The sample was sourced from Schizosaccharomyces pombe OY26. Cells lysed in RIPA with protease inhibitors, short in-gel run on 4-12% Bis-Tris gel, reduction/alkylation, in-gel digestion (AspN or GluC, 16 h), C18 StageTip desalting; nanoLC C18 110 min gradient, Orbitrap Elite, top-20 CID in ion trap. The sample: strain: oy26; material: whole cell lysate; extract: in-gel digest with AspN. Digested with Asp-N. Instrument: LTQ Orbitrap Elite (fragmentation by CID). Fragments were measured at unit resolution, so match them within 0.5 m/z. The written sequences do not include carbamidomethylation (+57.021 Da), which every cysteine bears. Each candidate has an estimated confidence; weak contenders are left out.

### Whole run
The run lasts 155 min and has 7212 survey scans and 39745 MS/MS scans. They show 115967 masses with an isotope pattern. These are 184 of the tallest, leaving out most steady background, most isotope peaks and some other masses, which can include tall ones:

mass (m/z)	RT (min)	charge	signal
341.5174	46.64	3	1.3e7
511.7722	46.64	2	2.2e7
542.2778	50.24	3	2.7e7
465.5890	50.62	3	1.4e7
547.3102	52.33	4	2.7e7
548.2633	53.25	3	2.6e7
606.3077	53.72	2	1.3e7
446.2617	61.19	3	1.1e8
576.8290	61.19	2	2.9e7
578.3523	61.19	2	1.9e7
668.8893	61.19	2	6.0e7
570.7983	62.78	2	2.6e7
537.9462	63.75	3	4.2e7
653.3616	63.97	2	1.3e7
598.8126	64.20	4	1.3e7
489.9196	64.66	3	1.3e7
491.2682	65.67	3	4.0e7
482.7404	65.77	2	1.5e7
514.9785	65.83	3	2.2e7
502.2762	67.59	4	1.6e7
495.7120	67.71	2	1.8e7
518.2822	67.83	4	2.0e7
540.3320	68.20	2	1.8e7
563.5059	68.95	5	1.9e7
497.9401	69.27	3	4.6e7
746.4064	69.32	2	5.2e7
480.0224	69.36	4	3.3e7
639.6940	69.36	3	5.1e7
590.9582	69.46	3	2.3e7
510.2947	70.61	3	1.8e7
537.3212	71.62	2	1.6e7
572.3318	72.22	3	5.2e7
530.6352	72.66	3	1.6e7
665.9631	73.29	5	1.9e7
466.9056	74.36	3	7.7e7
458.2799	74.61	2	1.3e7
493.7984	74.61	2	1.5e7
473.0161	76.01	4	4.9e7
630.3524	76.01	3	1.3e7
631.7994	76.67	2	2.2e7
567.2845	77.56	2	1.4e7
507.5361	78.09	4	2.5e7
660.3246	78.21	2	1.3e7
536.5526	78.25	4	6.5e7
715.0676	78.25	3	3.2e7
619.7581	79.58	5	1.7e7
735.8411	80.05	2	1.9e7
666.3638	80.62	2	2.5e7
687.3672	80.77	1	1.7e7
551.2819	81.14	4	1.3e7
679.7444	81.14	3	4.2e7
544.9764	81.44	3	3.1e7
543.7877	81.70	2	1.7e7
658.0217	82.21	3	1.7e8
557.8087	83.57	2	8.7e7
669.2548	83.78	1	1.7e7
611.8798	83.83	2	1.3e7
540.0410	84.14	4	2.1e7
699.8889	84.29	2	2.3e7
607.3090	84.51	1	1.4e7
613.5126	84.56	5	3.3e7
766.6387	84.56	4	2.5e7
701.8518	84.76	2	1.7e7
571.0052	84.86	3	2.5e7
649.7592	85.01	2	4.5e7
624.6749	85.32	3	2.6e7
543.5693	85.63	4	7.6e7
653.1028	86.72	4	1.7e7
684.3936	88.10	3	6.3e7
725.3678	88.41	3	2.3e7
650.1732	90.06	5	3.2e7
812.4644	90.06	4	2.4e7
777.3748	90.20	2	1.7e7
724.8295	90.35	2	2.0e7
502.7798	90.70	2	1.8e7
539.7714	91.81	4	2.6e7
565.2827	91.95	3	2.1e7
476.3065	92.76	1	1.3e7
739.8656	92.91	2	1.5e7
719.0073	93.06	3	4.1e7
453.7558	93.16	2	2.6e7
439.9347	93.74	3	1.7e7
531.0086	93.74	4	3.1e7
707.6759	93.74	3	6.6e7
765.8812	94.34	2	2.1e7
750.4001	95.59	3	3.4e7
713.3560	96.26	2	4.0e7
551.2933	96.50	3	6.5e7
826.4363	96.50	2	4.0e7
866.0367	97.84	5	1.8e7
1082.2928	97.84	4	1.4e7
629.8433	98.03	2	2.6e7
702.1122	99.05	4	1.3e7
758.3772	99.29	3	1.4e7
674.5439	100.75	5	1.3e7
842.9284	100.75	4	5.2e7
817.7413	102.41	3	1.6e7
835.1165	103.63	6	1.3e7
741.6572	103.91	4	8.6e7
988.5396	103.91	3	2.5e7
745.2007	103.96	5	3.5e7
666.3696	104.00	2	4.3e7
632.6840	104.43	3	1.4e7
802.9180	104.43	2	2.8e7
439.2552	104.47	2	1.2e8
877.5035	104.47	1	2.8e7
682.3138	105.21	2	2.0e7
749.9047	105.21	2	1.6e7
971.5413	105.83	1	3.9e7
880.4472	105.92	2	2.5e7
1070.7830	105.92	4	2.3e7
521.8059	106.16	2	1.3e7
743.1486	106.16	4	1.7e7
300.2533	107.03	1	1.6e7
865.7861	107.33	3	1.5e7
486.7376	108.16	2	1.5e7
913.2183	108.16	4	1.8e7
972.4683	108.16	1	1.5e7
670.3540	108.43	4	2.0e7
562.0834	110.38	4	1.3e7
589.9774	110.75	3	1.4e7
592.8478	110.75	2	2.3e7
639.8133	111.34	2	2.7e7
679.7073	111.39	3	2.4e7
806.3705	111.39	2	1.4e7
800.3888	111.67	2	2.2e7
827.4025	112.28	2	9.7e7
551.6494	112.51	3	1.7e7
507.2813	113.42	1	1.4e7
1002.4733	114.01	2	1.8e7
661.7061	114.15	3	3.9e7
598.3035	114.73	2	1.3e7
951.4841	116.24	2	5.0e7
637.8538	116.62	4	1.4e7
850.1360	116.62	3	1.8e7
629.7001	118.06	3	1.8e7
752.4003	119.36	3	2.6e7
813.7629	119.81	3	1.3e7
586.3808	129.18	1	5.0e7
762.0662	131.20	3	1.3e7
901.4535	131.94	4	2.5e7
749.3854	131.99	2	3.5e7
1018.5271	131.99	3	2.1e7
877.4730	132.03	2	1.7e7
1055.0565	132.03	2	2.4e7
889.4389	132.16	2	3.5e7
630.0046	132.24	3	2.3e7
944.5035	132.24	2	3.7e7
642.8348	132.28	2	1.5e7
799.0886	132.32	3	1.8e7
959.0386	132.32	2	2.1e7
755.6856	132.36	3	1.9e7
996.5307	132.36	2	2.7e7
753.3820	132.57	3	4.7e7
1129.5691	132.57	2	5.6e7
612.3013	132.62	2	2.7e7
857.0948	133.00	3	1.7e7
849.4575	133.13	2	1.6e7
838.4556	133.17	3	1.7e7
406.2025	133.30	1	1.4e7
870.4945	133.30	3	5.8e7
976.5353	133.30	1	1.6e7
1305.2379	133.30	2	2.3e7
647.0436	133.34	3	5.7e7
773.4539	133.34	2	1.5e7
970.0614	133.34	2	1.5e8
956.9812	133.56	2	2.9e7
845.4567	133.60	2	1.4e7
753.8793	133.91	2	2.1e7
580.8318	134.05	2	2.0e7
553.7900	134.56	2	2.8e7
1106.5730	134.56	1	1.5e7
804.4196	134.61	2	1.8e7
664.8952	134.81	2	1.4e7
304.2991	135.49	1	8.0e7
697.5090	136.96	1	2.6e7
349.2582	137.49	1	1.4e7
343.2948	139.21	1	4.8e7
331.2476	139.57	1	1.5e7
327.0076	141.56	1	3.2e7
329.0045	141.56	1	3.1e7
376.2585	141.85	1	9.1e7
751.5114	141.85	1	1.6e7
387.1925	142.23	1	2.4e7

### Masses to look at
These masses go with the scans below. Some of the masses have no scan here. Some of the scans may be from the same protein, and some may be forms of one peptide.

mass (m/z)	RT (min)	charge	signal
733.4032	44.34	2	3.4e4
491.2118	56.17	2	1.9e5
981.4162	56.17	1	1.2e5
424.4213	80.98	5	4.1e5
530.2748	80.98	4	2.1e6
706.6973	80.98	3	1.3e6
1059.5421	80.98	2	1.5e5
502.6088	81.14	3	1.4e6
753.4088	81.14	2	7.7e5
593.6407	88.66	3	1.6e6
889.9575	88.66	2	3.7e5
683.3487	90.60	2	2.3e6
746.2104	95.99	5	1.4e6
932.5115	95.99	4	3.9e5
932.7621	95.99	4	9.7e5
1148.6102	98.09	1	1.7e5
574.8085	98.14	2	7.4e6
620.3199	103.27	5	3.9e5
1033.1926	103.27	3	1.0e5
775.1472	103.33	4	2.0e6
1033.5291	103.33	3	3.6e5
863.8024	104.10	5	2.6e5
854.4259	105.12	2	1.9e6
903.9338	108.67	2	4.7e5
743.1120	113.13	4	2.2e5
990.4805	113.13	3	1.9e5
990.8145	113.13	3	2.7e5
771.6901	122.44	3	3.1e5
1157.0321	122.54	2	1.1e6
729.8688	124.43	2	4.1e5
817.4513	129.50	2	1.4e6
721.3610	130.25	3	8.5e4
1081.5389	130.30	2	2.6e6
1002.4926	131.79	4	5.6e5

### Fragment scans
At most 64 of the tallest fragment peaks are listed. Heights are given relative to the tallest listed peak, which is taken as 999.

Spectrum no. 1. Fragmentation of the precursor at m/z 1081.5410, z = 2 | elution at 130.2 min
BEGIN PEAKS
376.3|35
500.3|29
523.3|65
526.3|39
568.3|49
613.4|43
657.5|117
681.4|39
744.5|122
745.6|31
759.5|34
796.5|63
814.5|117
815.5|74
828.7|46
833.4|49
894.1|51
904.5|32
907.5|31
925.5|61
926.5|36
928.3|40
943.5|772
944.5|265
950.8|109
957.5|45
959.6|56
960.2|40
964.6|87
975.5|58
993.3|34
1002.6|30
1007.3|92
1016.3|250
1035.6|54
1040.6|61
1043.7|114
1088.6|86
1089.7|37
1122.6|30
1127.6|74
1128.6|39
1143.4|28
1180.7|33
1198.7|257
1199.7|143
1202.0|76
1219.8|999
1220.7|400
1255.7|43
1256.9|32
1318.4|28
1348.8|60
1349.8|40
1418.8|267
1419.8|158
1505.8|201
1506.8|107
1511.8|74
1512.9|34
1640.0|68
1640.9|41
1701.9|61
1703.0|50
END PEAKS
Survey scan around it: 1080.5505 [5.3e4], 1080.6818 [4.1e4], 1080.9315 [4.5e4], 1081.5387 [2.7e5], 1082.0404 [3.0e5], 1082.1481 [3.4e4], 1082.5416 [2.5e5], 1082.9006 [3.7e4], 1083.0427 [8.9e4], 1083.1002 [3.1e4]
Candidate: DFLFKYEPSAGYSPVSEIL
Probability correct: 0.99
Alternative assignments: none in contention
From: Fatty acid synthase subunit beta (fas1, Q9UUG0)
What each peak is:
mz,ion
376.3,b3
523.3,b4
657.5,y6
744.5,y7
745.6,y7 isotope
796.5,b6-H2O
814.5,b6
815.5,b6 isotope
894.1,y16 2+
907.5,y8
925.5,b7-H2O
943.5,b7
944.5,b7 isotope
950.8,y17 2+
964.6,y9
1016.3,b18 2+
1035.6,y10
1040.6,b8
1122.6,y11
1127.6,b9
1128.6,b9 isotope
1180.7,b10-H2O
1198.7,b10
1199.7,b10 isotope
1219.8,y12
1220.7,y12 isotope
1255.7,b11
1348.8,y13
1349.8,y13 isotope
1418.8,b12
1419.8,b12 isotope
1505.8,b13
1506.8,b13 isotope
1511.8,y14
1512.9,y14 isotope
1640.0,y15
1640.9,y15 isotope
1701.9,b15
1703.0,b15 isotope

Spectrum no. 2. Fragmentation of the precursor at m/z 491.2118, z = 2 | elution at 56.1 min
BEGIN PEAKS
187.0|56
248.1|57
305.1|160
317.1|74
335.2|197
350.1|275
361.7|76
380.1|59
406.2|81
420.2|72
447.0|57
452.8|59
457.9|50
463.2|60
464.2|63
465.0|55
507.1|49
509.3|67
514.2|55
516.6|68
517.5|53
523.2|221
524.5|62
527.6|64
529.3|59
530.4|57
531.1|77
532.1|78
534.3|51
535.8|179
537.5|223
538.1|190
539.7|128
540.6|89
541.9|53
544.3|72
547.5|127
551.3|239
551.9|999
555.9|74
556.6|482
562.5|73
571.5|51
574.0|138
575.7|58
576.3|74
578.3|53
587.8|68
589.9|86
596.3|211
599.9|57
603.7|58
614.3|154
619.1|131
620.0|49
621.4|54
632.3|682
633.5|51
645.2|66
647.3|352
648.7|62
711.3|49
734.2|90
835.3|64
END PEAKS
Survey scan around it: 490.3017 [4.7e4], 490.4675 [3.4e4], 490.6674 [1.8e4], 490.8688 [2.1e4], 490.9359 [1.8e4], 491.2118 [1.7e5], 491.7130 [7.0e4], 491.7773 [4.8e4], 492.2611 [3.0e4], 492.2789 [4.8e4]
Candidate: DAYPEASTQ
Probability correct: 0.99
Alternative assignments: none in contention
From: Fatty acid synthase subunit beta (fas1, Q9UUG0)
What each peak is:
mz,ion
187.0,b2
248.1,y2
317.1,y3-H2O
335.2,y3
350.1,b3
406.2,y4
576.3,b5
614.3,y6-H2O
632.3,y6
647.3,b6
734.2,b7
835.3,b8

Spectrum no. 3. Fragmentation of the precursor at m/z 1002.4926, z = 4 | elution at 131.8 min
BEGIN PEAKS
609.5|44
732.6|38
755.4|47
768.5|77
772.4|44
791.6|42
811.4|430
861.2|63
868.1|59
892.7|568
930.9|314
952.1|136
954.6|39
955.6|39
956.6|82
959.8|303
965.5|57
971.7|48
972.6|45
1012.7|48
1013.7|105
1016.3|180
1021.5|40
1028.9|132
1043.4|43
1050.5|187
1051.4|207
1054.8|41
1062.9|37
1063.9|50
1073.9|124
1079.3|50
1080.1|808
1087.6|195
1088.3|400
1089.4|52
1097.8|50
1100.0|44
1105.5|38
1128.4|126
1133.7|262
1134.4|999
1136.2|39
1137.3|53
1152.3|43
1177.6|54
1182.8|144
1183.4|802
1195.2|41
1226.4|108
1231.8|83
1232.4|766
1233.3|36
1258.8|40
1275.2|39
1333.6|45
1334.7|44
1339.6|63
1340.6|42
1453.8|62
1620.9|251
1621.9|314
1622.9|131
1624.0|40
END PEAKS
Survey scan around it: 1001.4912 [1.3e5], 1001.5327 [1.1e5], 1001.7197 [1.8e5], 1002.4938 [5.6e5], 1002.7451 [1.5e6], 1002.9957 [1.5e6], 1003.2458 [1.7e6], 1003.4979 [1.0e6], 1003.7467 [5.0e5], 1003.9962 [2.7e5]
Candidate: DAQFFYSLCSNPFQKPVPFIPAIDDTFEFYFKK
Probability correct: 0.99
Alternative assignments: none in contention
From: Fatty acid synthase subunit beta (fas1, Q9UUG0)
What each peak is:
mz,ion
732.6,y5
772.4,b6
1050.5,y26 3+
1087.6,y18 2+
1133.7,y28 3+
1182.8,y29 3+
1231.8,y30 3+
1333.6,b11
1339.6,y10
1340.6,y10 isotope
1620.9,y13
1621.9,y13 isotope

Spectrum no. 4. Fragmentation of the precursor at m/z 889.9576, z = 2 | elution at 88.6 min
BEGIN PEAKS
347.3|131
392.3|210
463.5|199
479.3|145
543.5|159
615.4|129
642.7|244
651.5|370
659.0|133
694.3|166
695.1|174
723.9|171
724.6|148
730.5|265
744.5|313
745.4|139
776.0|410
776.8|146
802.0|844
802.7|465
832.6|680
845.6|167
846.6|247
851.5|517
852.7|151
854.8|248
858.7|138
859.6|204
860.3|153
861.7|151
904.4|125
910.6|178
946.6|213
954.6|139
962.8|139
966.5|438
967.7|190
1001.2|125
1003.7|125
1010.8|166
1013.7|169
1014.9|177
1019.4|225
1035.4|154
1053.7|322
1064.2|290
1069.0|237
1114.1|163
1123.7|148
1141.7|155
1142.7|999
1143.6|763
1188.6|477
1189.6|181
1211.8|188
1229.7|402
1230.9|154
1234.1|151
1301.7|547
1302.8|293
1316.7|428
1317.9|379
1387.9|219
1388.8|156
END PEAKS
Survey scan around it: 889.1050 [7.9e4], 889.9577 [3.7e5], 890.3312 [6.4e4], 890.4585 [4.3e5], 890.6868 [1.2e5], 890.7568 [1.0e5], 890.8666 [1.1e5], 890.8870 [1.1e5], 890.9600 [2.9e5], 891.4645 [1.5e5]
Candidate: DLYASSPVARKIWDSA
Probability correct: 0.99
Alternative assignments: none in contention
From: Fatty acid synthase subunit beta (fas1, Q9UUG0)
What each peak is:
mz,ion
392.3,b3
615.4,y11 2+
651.5,b12 2+
659.0,y12 2+
744.5,b13 2+
776.0,y14 2+
802.0,b14 2+
832.6,y15 2+
845.6,b15 2+
904.4,b9
946.6,y8
1142.7,y10
1143.6,y10 isotope
1188.6,b11
1189.6,b11 isotope
1229.7,y11
1230.9,y11 isotope
1301.7,b12
1302.8,b12 isotope
1316.7,y12
1317.9,y12 isotope
1387.9,y13
1388.8,y13 isotope

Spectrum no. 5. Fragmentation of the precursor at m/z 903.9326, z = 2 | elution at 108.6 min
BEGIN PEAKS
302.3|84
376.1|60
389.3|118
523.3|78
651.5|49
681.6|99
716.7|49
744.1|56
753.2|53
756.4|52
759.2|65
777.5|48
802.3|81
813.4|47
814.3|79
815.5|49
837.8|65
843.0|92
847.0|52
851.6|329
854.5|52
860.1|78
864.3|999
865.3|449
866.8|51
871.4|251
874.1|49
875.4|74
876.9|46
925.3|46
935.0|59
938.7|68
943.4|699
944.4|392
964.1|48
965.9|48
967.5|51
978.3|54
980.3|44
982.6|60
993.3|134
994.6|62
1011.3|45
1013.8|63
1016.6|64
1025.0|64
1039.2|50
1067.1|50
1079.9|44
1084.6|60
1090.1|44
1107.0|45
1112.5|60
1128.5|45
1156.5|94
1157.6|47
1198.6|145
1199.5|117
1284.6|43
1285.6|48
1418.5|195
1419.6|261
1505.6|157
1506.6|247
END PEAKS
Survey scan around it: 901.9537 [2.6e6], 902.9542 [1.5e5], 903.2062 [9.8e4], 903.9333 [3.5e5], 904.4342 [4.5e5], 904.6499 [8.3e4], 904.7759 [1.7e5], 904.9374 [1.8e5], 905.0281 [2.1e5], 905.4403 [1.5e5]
Against scan 1, this peptide measures about 355.22 Da lighter. The peaks in common include that scan's b3, b4, b6, b7, b10, b12 and b13. Shifted by that mass: that scan's y6 to 302.3 (y3 here), y7 to 389.3 (y4 here), y12 to 864.3 (y9 here), y13 to 993.3 (y10 here), y14 to 1156.5 (y11 here).
Candidate: DFLFKYEPSAGYSPVS
Probability correct: 0.99
Alternative assignments: none in contention
From: Fatty acid synthase subunit beta (fas1, Q9UUG0)
What each peak is:
mz,ion
302.3,y3
376.1,b3
389.3,y4
523.3,b4
802.3,b14 2+
814.3,b6
851.6,b15 2+
864.3,y9
865.3,y9 isotope
925.3,b7-H2O
943.4,b7
944.4,b7 isotope
993.3,y10
1156.5,y11
1157.6,y11 isotope
1198.6,b10
1199.5,b10 isotope
1284.6,y12
1418.5,b12
1505.6,b13

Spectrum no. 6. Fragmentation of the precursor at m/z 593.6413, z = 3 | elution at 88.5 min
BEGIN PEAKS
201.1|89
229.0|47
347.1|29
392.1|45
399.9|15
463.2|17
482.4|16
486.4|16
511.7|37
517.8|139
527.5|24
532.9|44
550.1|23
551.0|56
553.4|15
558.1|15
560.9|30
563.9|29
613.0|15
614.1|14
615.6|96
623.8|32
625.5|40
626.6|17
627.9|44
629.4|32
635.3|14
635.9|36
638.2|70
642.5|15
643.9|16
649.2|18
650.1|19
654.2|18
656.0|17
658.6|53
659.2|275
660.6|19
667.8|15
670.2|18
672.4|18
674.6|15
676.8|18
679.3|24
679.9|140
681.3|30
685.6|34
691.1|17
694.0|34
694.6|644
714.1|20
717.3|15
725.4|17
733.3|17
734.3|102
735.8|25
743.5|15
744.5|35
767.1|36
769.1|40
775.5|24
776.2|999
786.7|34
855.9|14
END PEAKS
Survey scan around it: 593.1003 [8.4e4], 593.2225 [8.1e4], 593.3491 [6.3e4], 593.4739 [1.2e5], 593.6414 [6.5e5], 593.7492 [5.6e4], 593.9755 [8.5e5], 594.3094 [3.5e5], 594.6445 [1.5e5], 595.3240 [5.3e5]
Same neutral mass as scan 4, in a different charge state and at about the same time. The peaks in common include scan 4's b3, b13 2+, y11 2+, y12 2+ and y14 2+.
Candidate: DLYASSPVARKIWDSA
Probability correct: 0.90
Alternative assignments: none in contention
From: Fatty acid synthase subunit beta (fas1, Q9UUG0)
What each peak is:
mz,ion
201.1,a2
229.0,b2
392.1,b3
517.8,y14 3+
550.1,b5
615.6,y11 2+
659.2,y12 2+
694.6,y13 2+
734.3,b7
744.5,b13 2+
776.2,y14 2+

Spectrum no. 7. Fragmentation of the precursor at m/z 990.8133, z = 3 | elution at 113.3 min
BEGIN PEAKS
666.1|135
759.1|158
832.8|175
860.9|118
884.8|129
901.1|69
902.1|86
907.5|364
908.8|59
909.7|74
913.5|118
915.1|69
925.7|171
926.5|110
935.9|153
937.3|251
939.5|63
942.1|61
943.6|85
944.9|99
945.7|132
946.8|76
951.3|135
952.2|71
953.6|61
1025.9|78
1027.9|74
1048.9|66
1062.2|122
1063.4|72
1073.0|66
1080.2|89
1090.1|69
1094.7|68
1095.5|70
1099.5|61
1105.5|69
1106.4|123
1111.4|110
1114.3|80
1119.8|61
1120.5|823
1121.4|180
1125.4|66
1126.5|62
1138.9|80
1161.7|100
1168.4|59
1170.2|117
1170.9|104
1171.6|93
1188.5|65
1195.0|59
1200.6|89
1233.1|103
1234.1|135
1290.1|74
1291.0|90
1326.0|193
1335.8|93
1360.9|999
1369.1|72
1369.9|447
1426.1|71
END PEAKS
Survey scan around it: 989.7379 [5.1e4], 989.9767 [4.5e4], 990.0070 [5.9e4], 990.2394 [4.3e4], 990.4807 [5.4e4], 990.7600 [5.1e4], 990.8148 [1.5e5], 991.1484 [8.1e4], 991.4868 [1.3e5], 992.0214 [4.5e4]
Candidate: DRIKHFYWALWFGEEPYPENASIT selected as M+1
Probability correct: 0.95
Alternative assignments: none in contention
From: Fatty acid synthase subunit beta (fas1, Q9UUG0)
What each peak is:
mz,ion
666.1,b10 2+
759.1,b11 2+
832.8,b12 2+
860.9,b13 2+
925.7,b14 2+
943.6,b7-NH3
1120.5,y10
1121.4,y10 isotope
1200.6,b9-NH3
1233.1,b19 2+
1290.1,b20 2+
1326.0,b21 2+
1369.1,b22 2+

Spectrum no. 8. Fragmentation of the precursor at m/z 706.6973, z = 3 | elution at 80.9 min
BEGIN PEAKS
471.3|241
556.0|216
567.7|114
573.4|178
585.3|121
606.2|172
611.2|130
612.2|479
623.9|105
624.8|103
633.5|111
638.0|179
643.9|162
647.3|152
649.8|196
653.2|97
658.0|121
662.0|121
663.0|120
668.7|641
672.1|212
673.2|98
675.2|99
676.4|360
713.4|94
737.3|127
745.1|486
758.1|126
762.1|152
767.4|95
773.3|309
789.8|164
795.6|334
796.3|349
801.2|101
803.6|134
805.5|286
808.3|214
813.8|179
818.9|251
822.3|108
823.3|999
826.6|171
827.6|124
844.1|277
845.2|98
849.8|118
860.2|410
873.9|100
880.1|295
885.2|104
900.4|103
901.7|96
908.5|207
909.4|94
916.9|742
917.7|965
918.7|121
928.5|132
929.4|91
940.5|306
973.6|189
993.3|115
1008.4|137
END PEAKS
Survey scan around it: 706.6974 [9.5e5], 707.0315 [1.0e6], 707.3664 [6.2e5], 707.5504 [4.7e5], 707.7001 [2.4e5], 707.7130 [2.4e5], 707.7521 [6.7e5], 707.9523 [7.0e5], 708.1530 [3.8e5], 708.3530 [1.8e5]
Candidate: DGINETHIQHFIKKFYAG
Probability correct: 0.99
Alternative assignments: none in contention
From: Fatty acid synthase subunit beta (fas1, Q9UUG0)
What each peak is:
mz,ion
556.0,y9 2+
573.4,b10 2+
585.3,y5
668.7,y17 3+
676.4,y11 2+
713.4,y6
745.1,y12 2+
767.4,b7 or b13 2+
795.6,y13 2+
826.6,y7
860.2,y14 2+
916.9,y15 2+
973.6,y8 or y16 2+
1008.4,b9

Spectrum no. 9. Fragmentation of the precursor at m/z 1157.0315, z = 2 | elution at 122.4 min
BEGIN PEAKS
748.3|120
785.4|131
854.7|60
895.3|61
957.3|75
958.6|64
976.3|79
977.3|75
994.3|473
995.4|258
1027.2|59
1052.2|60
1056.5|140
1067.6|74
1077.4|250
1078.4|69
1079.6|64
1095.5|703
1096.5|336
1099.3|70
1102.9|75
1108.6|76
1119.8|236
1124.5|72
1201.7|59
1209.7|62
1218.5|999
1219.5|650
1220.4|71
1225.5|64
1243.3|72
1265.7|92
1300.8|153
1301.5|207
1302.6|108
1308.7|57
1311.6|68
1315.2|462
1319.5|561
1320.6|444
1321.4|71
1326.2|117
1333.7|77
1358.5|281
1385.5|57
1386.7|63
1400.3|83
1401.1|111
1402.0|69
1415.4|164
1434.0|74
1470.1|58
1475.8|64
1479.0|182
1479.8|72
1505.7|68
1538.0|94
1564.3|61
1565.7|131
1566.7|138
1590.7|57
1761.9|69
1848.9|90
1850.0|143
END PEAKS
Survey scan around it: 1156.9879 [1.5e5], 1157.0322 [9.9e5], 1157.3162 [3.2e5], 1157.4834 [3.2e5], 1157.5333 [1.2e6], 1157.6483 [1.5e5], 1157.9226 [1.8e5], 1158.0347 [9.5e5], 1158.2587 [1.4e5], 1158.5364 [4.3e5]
Candidate: DEGYSPVFVTPPTNSPYAEVSG
Probability correct: 0.90
Alternative assignments: none in contention
From: Fatty acid synthase subunit beta (fas1, Q9UUG0)
What each peak is:
mz,ion
748.3,b7
895.3,b8
976.3,b9-H2O
994.3,b9
995.4,b9 isotope
1067.6,a10
1077.4,b10-H2O
1095.5,b10
1096.5,b10 isotope
1218.5,y12
1219.5,y12 isotope
1301.5,y13-H2O
1302.6,y13-H2O isotope
1319.5,y13
1320.6,y13 isotope
1565.7,y15
1566.7,y15 isotope
1761.9,y17
1848.9,y18

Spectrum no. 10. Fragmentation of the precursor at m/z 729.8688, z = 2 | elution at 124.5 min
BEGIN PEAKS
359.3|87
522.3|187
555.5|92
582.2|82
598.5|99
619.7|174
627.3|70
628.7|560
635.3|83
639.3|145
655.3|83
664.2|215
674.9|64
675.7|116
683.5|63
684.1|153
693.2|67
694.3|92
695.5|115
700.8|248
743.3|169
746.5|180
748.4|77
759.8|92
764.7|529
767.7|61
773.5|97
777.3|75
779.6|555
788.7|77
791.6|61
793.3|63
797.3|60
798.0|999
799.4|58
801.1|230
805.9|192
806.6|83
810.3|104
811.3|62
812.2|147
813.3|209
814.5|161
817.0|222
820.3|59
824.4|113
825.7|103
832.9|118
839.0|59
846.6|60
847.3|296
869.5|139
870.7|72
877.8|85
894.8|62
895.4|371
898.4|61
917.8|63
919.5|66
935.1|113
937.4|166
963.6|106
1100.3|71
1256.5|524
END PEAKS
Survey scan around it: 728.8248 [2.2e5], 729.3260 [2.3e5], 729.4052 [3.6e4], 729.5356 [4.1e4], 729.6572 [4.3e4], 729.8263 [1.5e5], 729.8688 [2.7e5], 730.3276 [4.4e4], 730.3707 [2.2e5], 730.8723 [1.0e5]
Candidate: DMTYAELLYRAI
Probability correct: 0.99
Alternative assignments: none in contention
From: Fatty acid synthase subunit beta (fas1, Q9UUG0)
What each peak is:
mz,ion
359.3,y3
522.3,y4
582.2,b5
628.7,b10 2+
635.3,y5
693.2,b6-H2O
748.4,y6
824.4,b7
919.5,b8-H2O
937.4,b8
1100.3,b9
1256.5,b10

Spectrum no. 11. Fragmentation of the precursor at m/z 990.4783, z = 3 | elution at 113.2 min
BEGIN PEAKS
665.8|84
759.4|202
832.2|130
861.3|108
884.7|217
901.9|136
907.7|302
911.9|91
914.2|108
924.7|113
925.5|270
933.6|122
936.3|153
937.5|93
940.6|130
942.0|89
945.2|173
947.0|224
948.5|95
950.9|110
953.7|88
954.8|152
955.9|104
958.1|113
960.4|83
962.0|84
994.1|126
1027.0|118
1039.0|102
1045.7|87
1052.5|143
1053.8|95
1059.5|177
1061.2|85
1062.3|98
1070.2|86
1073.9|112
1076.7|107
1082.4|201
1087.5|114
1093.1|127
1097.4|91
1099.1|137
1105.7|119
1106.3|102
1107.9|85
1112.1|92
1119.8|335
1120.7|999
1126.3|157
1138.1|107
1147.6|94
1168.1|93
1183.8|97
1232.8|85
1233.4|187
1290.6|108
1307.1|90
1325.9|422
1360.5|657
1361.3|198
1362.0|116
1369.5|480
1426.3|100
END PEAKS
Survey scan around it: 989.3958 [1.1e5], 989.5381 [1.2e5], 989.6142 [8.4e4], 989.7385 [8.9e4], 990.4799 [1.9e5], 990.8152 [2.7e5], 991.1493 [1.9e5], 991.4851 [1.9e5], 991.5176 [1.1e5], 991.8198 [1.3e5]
Candidate: DRIKHFYWALWFGEEPYPENASIT
Probability correct: 0.90
Alternative assignments: none in contention
From: Fatty acid synthase subunit beta (fas1, Q9UUG0)
What each peak is:
mz,ion
925.5,b14 2+
960.4,b7
1119.8,b17 2+
1120.7,y10
1233.4,b19 2+
1325.9,b21 2+
1360.5,b22-H2O 2+ or b22-NH3 2+
1369.5,b22 2+

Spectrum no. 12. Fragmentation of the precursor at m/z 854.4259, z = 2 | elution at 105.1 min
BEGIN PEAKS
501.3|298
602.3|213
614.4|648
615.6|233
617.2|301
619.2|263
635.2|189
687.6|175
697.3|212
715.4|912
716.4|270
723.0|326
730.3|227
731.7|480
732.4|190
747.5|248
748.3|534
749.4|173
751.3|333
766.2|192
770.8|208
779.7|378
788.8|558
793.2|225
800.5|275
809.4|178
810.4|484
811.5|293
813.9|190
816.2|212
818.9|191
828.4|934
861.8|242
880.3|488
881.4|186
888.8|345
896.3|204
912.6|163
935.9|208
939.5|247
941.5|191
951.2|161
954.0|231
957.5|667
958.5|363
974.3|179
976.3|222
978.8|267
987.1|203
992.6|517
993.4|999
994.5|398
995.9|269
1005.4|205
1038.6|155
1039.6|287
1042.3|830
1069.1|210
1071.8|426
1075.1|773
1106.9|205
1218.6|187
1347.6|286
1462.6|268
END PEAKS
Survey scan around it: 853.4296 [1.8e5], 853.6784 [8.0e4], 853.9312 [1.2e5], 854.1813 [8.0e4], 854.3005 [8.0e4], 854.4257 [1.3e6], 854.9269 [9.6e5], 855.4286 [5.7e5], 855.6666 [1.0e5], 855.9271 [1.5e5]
Candidate: DVGKTTLIENFEDLN
Probability correct: 0.99
Alternative assignments: none in contention
From: Fatty acid synthase subunit beta (fas1, Q9UUG0)
What each peak is:
mz,ion
501.3,b5
602.3,b6
619.2,y5-H2O
697.3,b7-H2O
715.4,b7
716.4,b7 isotope
747.5,y13 2+
751.3,y6
800.5,a8
810.4,b8-H2O
811.5,b8-H2O isotope
828.4,b8
880.3,y7
881.4,y7 isotope
939.5,b9-H2O
957.5,b9
958.5,b9 isotope
993.4,y8
994.5,y8 isotope
1218.6,b11
1347.6,b12
1462.6,b13

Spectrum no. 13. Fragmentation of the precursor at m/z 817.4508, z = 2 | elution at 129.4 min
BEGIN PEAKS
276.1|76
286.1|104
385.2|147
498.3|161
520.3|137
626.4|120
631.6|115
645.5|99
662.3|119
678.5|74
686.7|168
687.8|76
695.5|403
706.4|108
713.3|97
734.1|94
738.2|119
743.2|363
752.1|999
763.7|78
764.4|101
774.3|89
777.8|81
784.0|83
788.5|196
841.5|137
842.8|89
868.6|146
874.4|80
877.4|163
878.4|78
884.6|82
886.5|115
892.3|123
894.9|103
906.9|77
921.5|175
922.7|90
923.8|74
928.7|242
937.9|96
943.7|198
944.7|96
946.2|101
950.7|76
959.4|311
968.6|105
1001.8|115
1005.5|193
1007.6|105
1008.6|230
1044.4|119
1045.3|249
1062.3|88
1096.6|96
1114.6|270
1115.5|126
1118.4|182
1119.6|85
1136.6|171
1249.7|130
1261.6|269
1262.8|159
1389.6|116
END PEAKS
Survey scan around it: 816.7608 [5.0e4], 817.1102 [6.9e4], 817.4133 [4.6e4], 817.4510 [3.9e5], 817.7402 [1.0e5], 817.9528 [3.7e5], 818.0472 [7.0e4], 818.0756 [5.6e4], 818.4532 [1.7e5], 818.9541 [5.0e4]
Candidate: DVAVLQSKSWFQLL
Probability correct: 0.99
Alternative assignments: none in contention
From: Fatty acid synthase subunit beta (fas1, Q9UUG0)
What each peak is:
mz,ion
286.1,b3
385.2,b4
498.3,b5
520.3,y4
626.4,b6
695.5,b12 2+
706.4,y5
713.3,b7
743.2,b13-H2O 2+
752.1,b13 2+
841.5,b8
921.5,y7
922.7,y7 isotope
1008.6,y8
1096.6,b10-H2O
1114.6,b10
1115.5,b10 isotope
1136.6,y9
1249.7,y10
1261.6,b11
1389.6,b12

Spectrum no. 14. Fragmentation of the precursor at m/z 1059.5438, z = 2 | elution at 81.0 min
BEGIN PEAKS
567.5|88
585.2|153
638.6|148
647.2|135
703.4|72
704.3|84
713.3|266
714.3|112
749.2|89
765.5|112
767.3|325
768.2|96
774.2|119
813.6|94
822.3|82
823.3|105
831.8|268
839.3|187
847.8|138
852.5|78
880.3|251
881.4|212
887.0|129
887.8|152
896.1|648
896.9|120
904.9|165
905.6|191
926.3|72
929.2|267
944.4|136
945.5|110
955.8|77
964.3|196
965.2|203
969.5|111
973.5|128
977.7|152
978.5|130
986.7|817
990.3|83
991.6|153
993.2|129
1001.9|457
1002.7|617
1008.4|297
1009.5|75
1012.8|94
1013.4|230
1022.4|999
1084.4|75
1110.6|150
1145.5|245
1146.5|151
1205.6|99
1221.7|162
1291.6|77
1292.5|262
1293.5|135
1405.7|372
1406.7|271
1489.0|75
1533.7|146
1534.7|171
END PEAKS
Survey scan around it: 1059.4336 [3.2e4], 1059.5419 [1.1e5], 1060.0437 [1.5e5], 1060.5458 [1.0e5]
Same neutral mass as scan 8, in a different charge state and at about the same time. Shared peaks include that scan's b9, y5 and y6.
Candidate: DGINETHIQHFIKKFYAG
Probability correct: 0.99
Alternative assignments: none in contention
From: Fatty acid synthase subunit beta (fas1, Q9UUG0)
What each peak is:
mz,ion
585.2,y5
703.4,b12 2+
713.3,y6
714.3,y6 isotope
749.2,b7-H2O
767.3,b7
768.2,b7 isotope
852.5,a8
880.3,b8
973.5,y8
986.7,b16 2+
990.3,b9-H2O
1001.9,y17 2+
1008.4,b9
1009.5,b9 isotope
1022.4,b17 2+
1110.6,y9
1145.5,b10
1146.5,b10 isotope
1292.5,b11
1293.5,b11 isotope
1405.7,b12
1406.7,b12 isotope
1533.7,b13
1534.7,b13 isotope

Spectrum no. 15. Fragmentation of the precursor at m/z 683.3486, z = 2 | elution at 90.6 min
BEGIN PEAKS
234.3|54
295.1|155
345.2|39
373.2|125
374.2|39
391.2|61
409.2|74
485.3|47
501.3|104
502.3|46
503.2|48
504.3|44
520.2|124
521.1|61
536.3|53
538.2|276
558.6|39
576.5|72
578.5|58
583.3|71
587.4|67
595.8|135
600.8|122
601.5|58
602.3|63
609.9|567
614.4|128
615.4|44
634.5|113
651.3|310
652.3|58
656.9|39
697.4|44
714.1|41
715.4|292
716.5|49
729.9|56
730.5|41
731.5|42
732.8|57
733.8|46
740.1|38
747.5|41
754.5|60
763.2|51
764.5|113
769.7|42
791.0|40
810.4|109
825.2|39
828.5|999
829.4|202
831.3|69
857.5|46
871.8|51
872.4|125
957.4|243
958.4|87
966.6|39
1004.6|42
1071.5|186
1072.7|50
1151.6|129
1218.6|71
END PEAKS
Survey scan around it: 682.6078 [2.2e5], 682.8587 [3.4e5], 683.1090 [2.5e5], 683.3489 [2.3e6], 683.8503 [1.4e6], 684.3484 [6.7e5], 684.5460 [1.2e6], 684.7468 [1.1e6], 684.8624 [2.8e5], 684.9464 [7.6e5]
Against scan 12, the neutral mass is about 342.15 Da lighter. Shared peaks include scan 12's b5, b6, b7, b8, b9 and b11. Shifted by that mass: that scan's y6 to 409.2 (y3 here), y7 to 538.2 (y4 here), y8 to 651.3 (y5 here).
Candidate: DVGKTTLIENFE
Probability correct: 0.99
Alternative assignments: none in contention
From: Fatty acid synthase subunit beta (fas1, Q9UUG0)
What each peak is:
mz,ion
295.1,y2
391.2,y3-H2O
409.2,y3
501.3,b5
502.3,b5 isotope
520.2,y4-H2O
538.2,y4
602.3,b6
609.9,b11 2+
651.3,y5
652.3,y5 isotope
697.4,b7-H2O
715.4,b7
716.5,b7 isotope
764.5,y6
810.4,b8-H2O
828.5,b8
829.4,b8 isotope
957.4,b9
958.4,b9 isotope
966.6,y8
1071.5,b10
1151.6,y10
1218.6,b11

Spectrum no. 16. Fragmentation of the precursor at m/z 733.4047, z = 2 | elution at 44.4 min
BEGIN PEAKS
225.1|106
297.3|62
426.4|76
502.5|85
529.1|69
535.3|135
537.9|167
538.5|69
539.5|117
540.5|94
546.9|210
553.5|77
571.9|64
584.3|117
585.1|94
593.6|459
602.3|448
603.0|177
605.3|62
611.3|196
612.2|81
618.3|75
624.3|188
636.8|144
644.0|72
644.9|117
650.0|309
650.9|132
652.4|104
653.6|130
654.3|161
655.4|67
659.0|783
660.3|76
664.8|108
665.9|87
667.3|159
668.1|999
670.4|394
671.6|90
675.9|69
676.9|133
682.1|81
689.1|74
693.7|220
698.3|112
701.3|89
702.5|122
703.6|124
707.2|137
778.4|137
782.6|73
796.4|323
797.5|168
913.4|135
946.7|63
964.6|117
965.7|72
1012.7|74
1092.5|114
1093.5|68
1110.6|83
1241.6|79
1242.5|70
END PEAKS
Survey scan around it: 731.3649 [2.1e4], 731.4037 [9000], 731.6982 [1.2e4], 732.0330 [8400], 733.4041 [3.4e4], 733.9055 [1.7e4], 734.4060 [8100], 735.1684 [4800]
Candidate: HSTKVNEPAKELL
Probability correct: 0.99
Alternative assignments: none in contention
From: Fatty acid synthase subunit beta (fas1, Q9UUG0)
What each peak is:
mz,ion
225.1,b2
426.4,a4
502.5,y4
535.3,b5-H2O
546.9,b10 2+
553.5,b5
611.3,b11 2+
652.4,y6-H2O
664.8,y12 2+
667.3,b6
668.1,b12 2+
670.4,y6
671.6,y6 isotope
778.4,b7-H2O
796.4,b7
797.5,b7 isotope
913.4,y8
964.6,b9
965.7,b9 isotope
1012.7,y9
1092.5,b10
1093.5,b10 isotope
1241.6,y11
1242.5,y11 isotope

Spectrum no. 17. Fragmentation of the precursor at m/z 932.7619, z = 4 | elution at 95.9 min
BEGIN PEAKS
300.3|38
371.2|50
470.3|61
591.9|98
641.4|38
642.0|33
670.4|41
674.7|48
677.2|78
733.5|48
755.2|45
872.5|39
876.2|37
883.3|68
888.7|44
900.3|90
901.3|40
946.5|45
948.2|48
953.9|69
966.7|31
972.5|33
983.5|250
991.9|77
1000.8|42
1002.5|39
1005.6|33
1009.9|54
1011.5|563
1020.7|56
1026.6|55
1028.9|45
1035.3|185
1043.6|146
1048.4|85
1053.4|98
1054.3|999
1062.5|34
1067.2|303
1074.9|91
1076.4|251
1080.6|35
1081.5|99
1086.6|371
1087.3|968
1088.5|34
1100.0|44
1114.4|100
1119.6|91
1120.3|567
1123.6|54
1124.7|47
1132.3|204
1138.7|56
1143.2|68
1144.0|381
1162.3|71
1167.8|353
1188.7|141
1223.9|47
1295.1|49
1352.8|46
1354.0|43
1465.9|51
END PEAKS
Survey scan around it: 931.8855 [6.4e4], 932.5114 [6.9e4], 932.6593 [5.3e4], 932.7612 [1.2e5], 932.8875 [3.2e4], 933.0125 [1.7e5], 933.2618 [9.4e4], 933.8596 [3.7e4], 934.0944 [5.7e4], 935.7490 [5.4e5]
Candidate: DLAAVVGEDVGRVAILQGPMAAKHSTKVNEPAKELL selected as M+1
Probability correct: 0.65
Alternative assignments: DLAAVVGEDVGRVAILQGPMAAKHSTKVN(deam)EPAKELL, 0.25
Either deamidation, or the instrument picked a heavier isotope.
From: Fatty acid synthase subunit beta (fas1, Q9UUG0)
What each peak is for the first candidate:
mz,ion
300.3,b3
371.2,b4
470.3,b5
591.9,b12 2+
641.4,b13 2+
670.4,y6
1011.5,y19 2+
1026.6,b11
1067.2,b22 2+
1074.9,y20 2+
1076.4,b32 3+
1086.6,y31 3+
1119.6,y32 3+
1352.8,b14
1354.0,b14 isotope

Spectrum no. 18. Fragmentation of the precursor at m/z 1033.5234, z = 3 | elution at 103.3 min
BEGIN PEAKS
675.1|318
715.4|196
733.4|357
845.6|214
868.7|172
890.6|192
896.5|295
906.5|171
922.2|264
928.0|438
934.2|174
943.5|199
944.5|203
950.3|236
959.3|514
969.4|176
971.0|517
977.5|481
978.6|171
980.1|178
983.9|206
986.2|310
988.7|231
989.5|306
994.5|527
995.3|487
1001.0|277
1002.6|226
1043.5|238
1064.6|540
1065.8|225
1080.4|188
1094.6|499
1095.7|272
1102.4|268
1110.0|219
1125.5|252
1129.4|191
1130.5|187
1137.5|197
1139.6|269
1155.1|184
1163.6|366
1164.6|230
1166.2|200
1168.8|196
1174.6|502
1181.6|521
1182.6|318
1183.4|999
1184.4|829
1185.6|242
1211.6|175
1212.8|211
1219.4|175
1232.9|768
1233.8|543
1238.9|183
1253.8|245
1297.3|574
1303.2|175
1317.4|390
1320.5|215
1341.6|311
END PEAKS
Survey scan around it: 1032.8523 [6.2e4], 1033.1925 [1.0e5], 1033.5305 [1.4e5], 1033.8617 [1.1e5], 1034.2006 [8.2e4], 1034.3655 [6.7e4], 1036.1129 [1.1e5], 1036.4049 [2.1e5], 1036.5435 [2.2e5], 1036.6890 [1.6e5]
Candidate: DDFQKVYFPAHIVEQ(deam)VSPEKFKFEAV
Probability correct: 0.85
Alternative assignments: none in contention
From: Fatty acid synthase subunit beta (fas1, Q9UUG0)
What each peak is:
mz,ion
675.1,b11 2+
715.4,b6-H2O
733.4,b6
845.6,b14 2+
868.7,y7
896.5,b7
928.0,b23 3+
944.5,y16 2+
980.1,y17 2+
1043.5,b8
1094.6,y9
1095.7,y9 isotope
1102.4,y19 2+
1181.6,y10
1182.6,y10 isotope
1211.6,b10
1253.8,b21 2+
1297.3,y22 2+

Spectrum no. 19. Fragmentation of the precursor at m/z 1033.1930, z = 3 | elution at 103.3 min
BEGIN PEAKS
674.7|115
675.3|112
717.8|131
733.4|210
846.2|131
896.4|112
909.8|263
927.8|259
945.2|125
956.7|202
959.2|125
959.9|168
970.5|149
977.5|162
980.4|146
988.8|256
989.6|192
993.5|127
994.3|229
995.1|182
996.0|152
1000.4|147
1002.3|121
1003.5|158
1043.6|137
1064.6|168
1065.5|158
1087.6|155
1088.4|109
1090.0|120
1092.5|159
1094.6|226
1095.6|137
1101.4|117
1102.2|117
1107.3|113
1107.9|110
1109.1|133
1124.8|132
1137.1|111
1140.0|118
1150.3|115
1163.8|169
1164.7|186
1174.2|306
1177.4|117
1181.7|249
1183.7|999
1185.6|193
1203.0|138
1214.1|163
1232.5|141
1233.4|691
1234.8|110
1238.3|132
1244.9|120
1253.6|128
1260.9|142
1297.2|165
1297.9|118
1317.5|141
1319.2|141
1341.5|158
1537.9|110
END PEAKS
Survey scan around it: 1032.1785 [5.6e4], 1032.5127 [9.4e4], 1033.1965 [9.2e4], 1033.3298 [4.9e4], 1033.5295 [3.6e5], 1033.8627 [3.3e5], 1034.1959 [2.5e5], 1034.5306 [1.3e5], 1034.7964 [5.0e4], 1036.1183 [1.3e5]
Compared with scan 18, the neutral mass is about 0.99 Da lighter. Shared peaks include scan 18's b6, b7, b8, y9 and y10.
Candidate: DDFQKVYFPAHIVEQVSPEKFKFEAV
Probability correct: 0.90
Alternative assignments: none in contention
From: Fatty acid synthase subunit beta (fas1, Q9UUG0)
What each peak is:
mz,ion
733.4,b6
896.4,b7
909.8,b15 2+
959.2,b16 2+
1043.6,b8
1094.6,y9
1095.6,y9 isotope
1174.2,y20-H2O 2+
1181.7,y10
1317.5,b22 2+
1537.9,y13

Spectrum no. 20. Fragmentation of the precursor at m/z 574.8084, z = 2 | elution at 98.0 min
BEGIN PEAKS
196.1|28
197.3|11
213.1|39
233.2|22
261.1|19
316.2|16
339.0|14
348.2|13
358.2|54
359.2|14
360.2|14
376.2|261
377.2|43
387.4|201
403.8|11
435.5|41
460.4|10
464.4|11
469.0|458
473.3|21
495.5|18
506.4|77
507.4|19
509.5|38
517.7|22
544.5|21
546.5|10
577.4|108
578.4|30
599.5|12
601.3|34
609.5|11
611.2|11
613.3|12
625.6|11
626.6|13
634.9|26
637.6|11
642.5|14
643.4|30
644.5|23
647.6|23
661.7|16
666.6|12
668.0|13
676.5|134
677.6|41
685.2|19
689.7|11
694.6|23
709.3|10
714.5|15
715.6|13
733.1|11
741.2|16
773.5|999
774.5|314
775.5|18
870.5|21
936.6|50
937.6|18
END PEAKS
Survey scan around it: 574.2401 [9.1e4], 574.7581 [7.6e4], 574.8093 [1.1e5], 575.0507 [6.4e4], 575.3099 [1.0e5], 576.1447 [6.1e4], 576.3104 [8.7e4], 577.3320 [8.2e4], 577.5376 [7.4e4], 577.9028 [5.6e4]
Candidate: DPYPVAARFL
Probability correct: 0.99
Alternative assignments: none in contention
From: Fatty acid synthase subunit beta (fas1, Q9UUG0)
What each peak is:
mz,ion
213.1,b2
358.2,b3-H2O
359.2,b3-H2O isotope
376.2,b3
377.2,b3 isotope
387.4,y7 2+
469.0,y8 2+
473.3,b4
506.4,y4
507.4,y4 isotope
577.4,y5
578.4,y5 isotope
643.4,b6
676.5,y6
677.6,y6 isotope
773.5,y7
774.5,y7 isotope
870.5,b8
936.6,y8
937.6,y8 isotope

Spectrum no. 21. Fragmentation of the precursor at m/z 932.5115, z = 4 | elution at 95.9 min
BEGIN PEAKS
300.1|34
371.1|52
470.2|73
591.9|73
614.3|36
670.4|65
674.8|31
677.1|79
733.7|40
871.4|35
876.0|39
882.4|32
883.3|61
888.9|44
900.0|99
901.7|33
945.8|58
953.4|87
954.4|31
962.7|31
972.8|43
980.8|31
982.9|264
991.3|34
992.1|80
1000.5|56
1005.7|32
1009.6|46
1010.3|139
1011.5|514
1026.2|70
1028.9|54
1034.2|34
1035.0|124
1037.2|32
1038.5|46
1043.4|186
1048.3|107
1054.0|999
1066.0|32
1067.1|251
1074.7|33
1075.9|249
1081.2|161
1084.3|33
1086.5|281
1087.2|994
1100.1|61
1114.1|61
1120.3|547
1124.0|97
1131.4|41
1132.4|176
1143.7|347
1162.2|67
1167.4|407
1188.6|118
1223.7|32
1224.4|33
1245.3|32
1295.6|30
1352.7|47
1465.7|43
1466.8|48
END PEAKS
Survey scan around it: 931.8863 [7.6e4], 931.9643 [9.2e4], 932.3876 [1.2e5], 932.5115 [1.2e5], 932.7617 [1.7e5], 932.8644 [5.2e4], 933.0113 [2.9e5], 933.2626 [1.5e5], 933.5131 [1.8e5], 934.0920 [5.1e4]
Candidate: DLAAVVGEDVGRVAILQGPMAAKHSTKVNEPAKELL
Probability correct: 0.99
Alternative assignments: none in contention
From: Fatty acid synthase subunit beta (fas1, Q9UUG0)
What each peak is:
mz,ion
300.1,b3
371.1,b4
470.2,b5
591.9,b12 2+
670.4,y6
677.1,b14 2+
900.0,b27-H2O 3+
953.4,y27 3+
982.9,y18 2+
1011.5,y19 2+
1035.0,y29 3+
1054.0,y30 3+
1075.9,b32 3+
1143.7,y33 3+
1167.4,y34 3+
1188.6,y22 2+
1352.7,b14

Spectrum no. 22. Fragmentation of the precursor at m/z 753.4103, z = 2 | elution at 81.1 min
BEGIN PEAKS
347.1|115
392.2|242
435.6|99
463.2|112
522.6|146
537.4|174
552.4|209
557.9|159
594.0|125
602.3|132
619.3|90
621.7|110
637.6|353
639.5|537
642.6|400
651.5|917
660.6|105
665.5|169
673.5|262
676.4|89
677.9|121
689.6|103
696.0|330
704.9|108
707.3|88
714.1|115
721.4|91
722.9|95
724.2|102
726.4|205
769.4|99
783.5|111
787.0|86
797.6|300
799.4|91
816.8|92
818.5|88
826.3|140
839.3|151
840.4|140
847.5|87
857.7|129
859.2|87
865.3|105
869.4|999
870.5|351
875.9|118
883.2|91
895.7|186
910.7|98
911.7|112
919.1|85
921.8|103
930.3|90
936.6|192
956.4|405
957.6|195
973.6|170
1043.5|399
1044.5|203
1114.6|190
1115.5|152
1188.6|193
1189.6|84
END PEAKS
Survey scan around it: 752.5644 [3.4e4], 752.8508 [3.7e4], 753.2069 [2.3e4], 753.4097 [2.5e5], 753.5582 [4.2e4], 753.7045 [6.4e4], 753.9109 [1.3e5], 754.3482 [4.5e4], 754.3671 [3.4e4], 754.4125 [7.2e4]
Relative to scan 4, the neutral mass is about 273.09 Da lighter. Shared peaks include scan 4's b3, b11 and b12 2+. Moved by the same mass: that scan's y8 to 673.5 (y5 here), y10 to 869.4 (y7 here), y11 to 956.4 (y8 here), y12 to 1043.5 (y9 here), y13 to 1114.6 (y10 here).
Candidate: DLYASSPVARKIW
Probability correct: 0.99
Alternative assignments: none in contention
From: Fatty acid synthase subunit beta (fas1, Q9UUG0)
What each peak is:
mz,ion
392.2,b3
463.2,b4
557.9,y10 2+
602.3,y4
619.3,b6-H2O
639.5,y11 2+
651.5,b12 2+
673.5,y5
696.0,y12 2+
869.4,y7
870.5,y7 isotope
956.4,y8
957.6,y8 isotope
1043.5,y9
1044.5,y9 isotope
1114.6,y10
1115.5,y10 isotope
1188.6,b11
1189.6,b11 isotope

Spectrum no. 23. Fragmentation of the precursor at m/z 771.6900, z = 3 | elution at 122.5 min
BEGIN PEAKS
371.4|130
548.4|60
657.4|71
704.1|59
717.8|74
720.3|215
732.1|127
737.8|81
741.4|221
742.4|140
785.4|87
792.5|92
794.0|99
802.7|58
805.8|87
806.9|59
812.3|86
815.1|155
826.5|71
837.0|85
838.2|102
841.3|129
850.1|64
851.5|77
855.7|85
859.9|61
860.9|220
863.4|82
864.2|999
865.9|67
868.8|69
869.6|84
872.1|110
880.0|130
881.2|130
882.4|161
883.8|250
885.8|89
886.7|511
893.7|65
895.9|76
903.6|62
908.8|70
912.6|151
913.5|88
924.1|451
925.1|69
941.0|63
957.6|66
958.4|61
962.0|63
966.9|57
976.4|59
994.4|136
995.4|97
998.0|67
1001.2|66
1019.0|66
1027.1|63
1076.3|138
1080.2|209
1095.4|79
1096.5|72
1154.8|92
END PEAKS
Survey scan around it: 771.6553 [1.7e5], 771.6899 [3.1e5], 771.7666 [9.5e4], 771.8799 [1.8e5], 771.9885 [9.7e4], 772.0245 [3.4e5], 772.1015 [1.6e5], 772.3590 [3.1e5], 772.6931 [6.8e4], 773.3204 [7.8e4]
Candidate: DEGYSPVFVTPPTNSPYAEVSG
Probability correct: 0.60
Alternative assignments: none in contention
From: Fatty acid synthase subunit beta (fas1, Q9UUG0), if the peptide is right
What each peak is:
mz,ion
720.3,a7
962.0,b18 2+
976.4,b9-H2O
994.4,b9
995.4,b9 isotope
1076.3,b20 2+
1095.4,b10

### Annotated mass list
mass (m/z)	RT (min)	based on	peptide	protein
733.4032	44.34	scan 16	HSTKVNEPAKELL	fas1
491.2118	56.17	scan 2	DAYPEASTQ	fas1
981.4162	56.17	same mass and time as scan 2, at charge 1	DAYPEASTQ	fas1
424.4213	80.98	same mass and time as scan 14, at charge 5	DGINETHIQHFIKKFYAG	fas1
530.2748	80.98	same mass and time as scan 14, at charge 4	DGINETHIQHFIKKFYAG	fas1
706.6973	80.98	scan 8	DGINETHIQHFIKKFYAG	fas1
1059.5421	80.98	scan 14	DGINETHIQHFIKKFYAG	fas1
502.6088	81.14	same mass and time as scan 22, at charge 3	DLYASSPVARKIW	fas1
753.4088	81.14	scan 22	DLYASSPVARKIW	fas1
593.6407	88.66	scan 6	DLYASSPVARKIWDSA	fas1
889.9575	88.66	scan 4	DLYASSPVARKIWDSA	fas1
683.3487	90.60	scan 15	DVGKTTLIENFE	fas1
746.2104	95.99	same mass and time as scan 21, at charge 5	DLAAVVGEDVGRVAILQGPMAAKHSTKVNEPAKELL	fas1
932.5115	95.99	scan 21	DLAAVVGEDVGRVAILQGPMAAKHSTKVNEPAKELL	fas1
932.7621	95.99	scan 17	DLAAVVGEDVGRVAILQGPMAAKHSTKVNEPAKELL selected as M+1 (uncertain)	fas1
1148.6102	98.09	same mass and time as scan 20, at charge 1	DPYPVAARFL	fas1
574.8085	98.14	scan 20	DPYPVAARFL	fas1
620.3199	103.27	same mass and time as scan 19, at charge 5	DDFQKVYFPAHIVEQVSPEKFKFEAV	fas1
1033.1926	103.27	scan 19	DDFQKVYFPAHIVEQVSPEKFKFEAV	fas1
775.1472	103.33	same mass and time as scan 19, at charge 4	DDFQKVYFPAHIVEQVSPEKFKFEAV	fas1
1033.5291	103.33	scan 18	DDFQKVYFPAHIVEQ(deam)VSPEKFKFEAV	fas1
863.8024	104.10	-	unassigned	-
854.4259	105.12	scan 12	DVGKTTLIENFEDLN	fas1
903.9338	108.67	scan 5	DFLFKYEPSAGYSPVS	fas1
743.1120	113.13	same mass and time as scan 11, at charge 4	DRIKHFYWALWFGEEPYPENASIT	fas1
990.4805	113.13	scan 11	DRIKHFYWALWFGEEPYPENASIT	fas1
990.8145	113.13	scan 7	DRIKHFYWALWFGEEPYPENASIT selected as M+1	fas1
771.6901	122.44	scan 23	DEGYSPVFVTPPTNSPYAEVSG (uncertain)	fas1, if the peptide is right
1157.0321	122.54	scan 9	DEGYSPVFVTPPTNSPYAEVSG	fas1
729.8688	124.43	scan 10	DMTYAELLYRAI	fas1
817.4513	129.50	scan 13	DVAVLQSKSWFQLL	fas1
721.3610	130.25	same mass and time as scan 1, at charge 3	DFLFKYEPSAGYSPVSEIL	fas1
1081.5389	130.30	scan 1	DFLFKYEPSAGYSPVSEIL	fas1
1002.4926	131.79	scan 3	DAQFFYSLCSNPFQKPVPFIPAIDDTFEFYFKK	fas1

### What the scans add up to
- Scans 1, 2, 3, 4, 5, 6, 7, 8, 9, 10, 11, 12, 13, 14, 15, 16, 17, 18, 19, 20, 21 and 22: 17 peptides of Fatty acid synthase subunit beta (fas1, Q9UUG0). These scans cover residues 887-912, 917-928, 962-995, 1001-1033, 1041-1094, 1245-1263, 1268-1291, 1448-1461, 1553-1574 and 1698-1713 of its 2073 residues. Scan 23 may belong here too.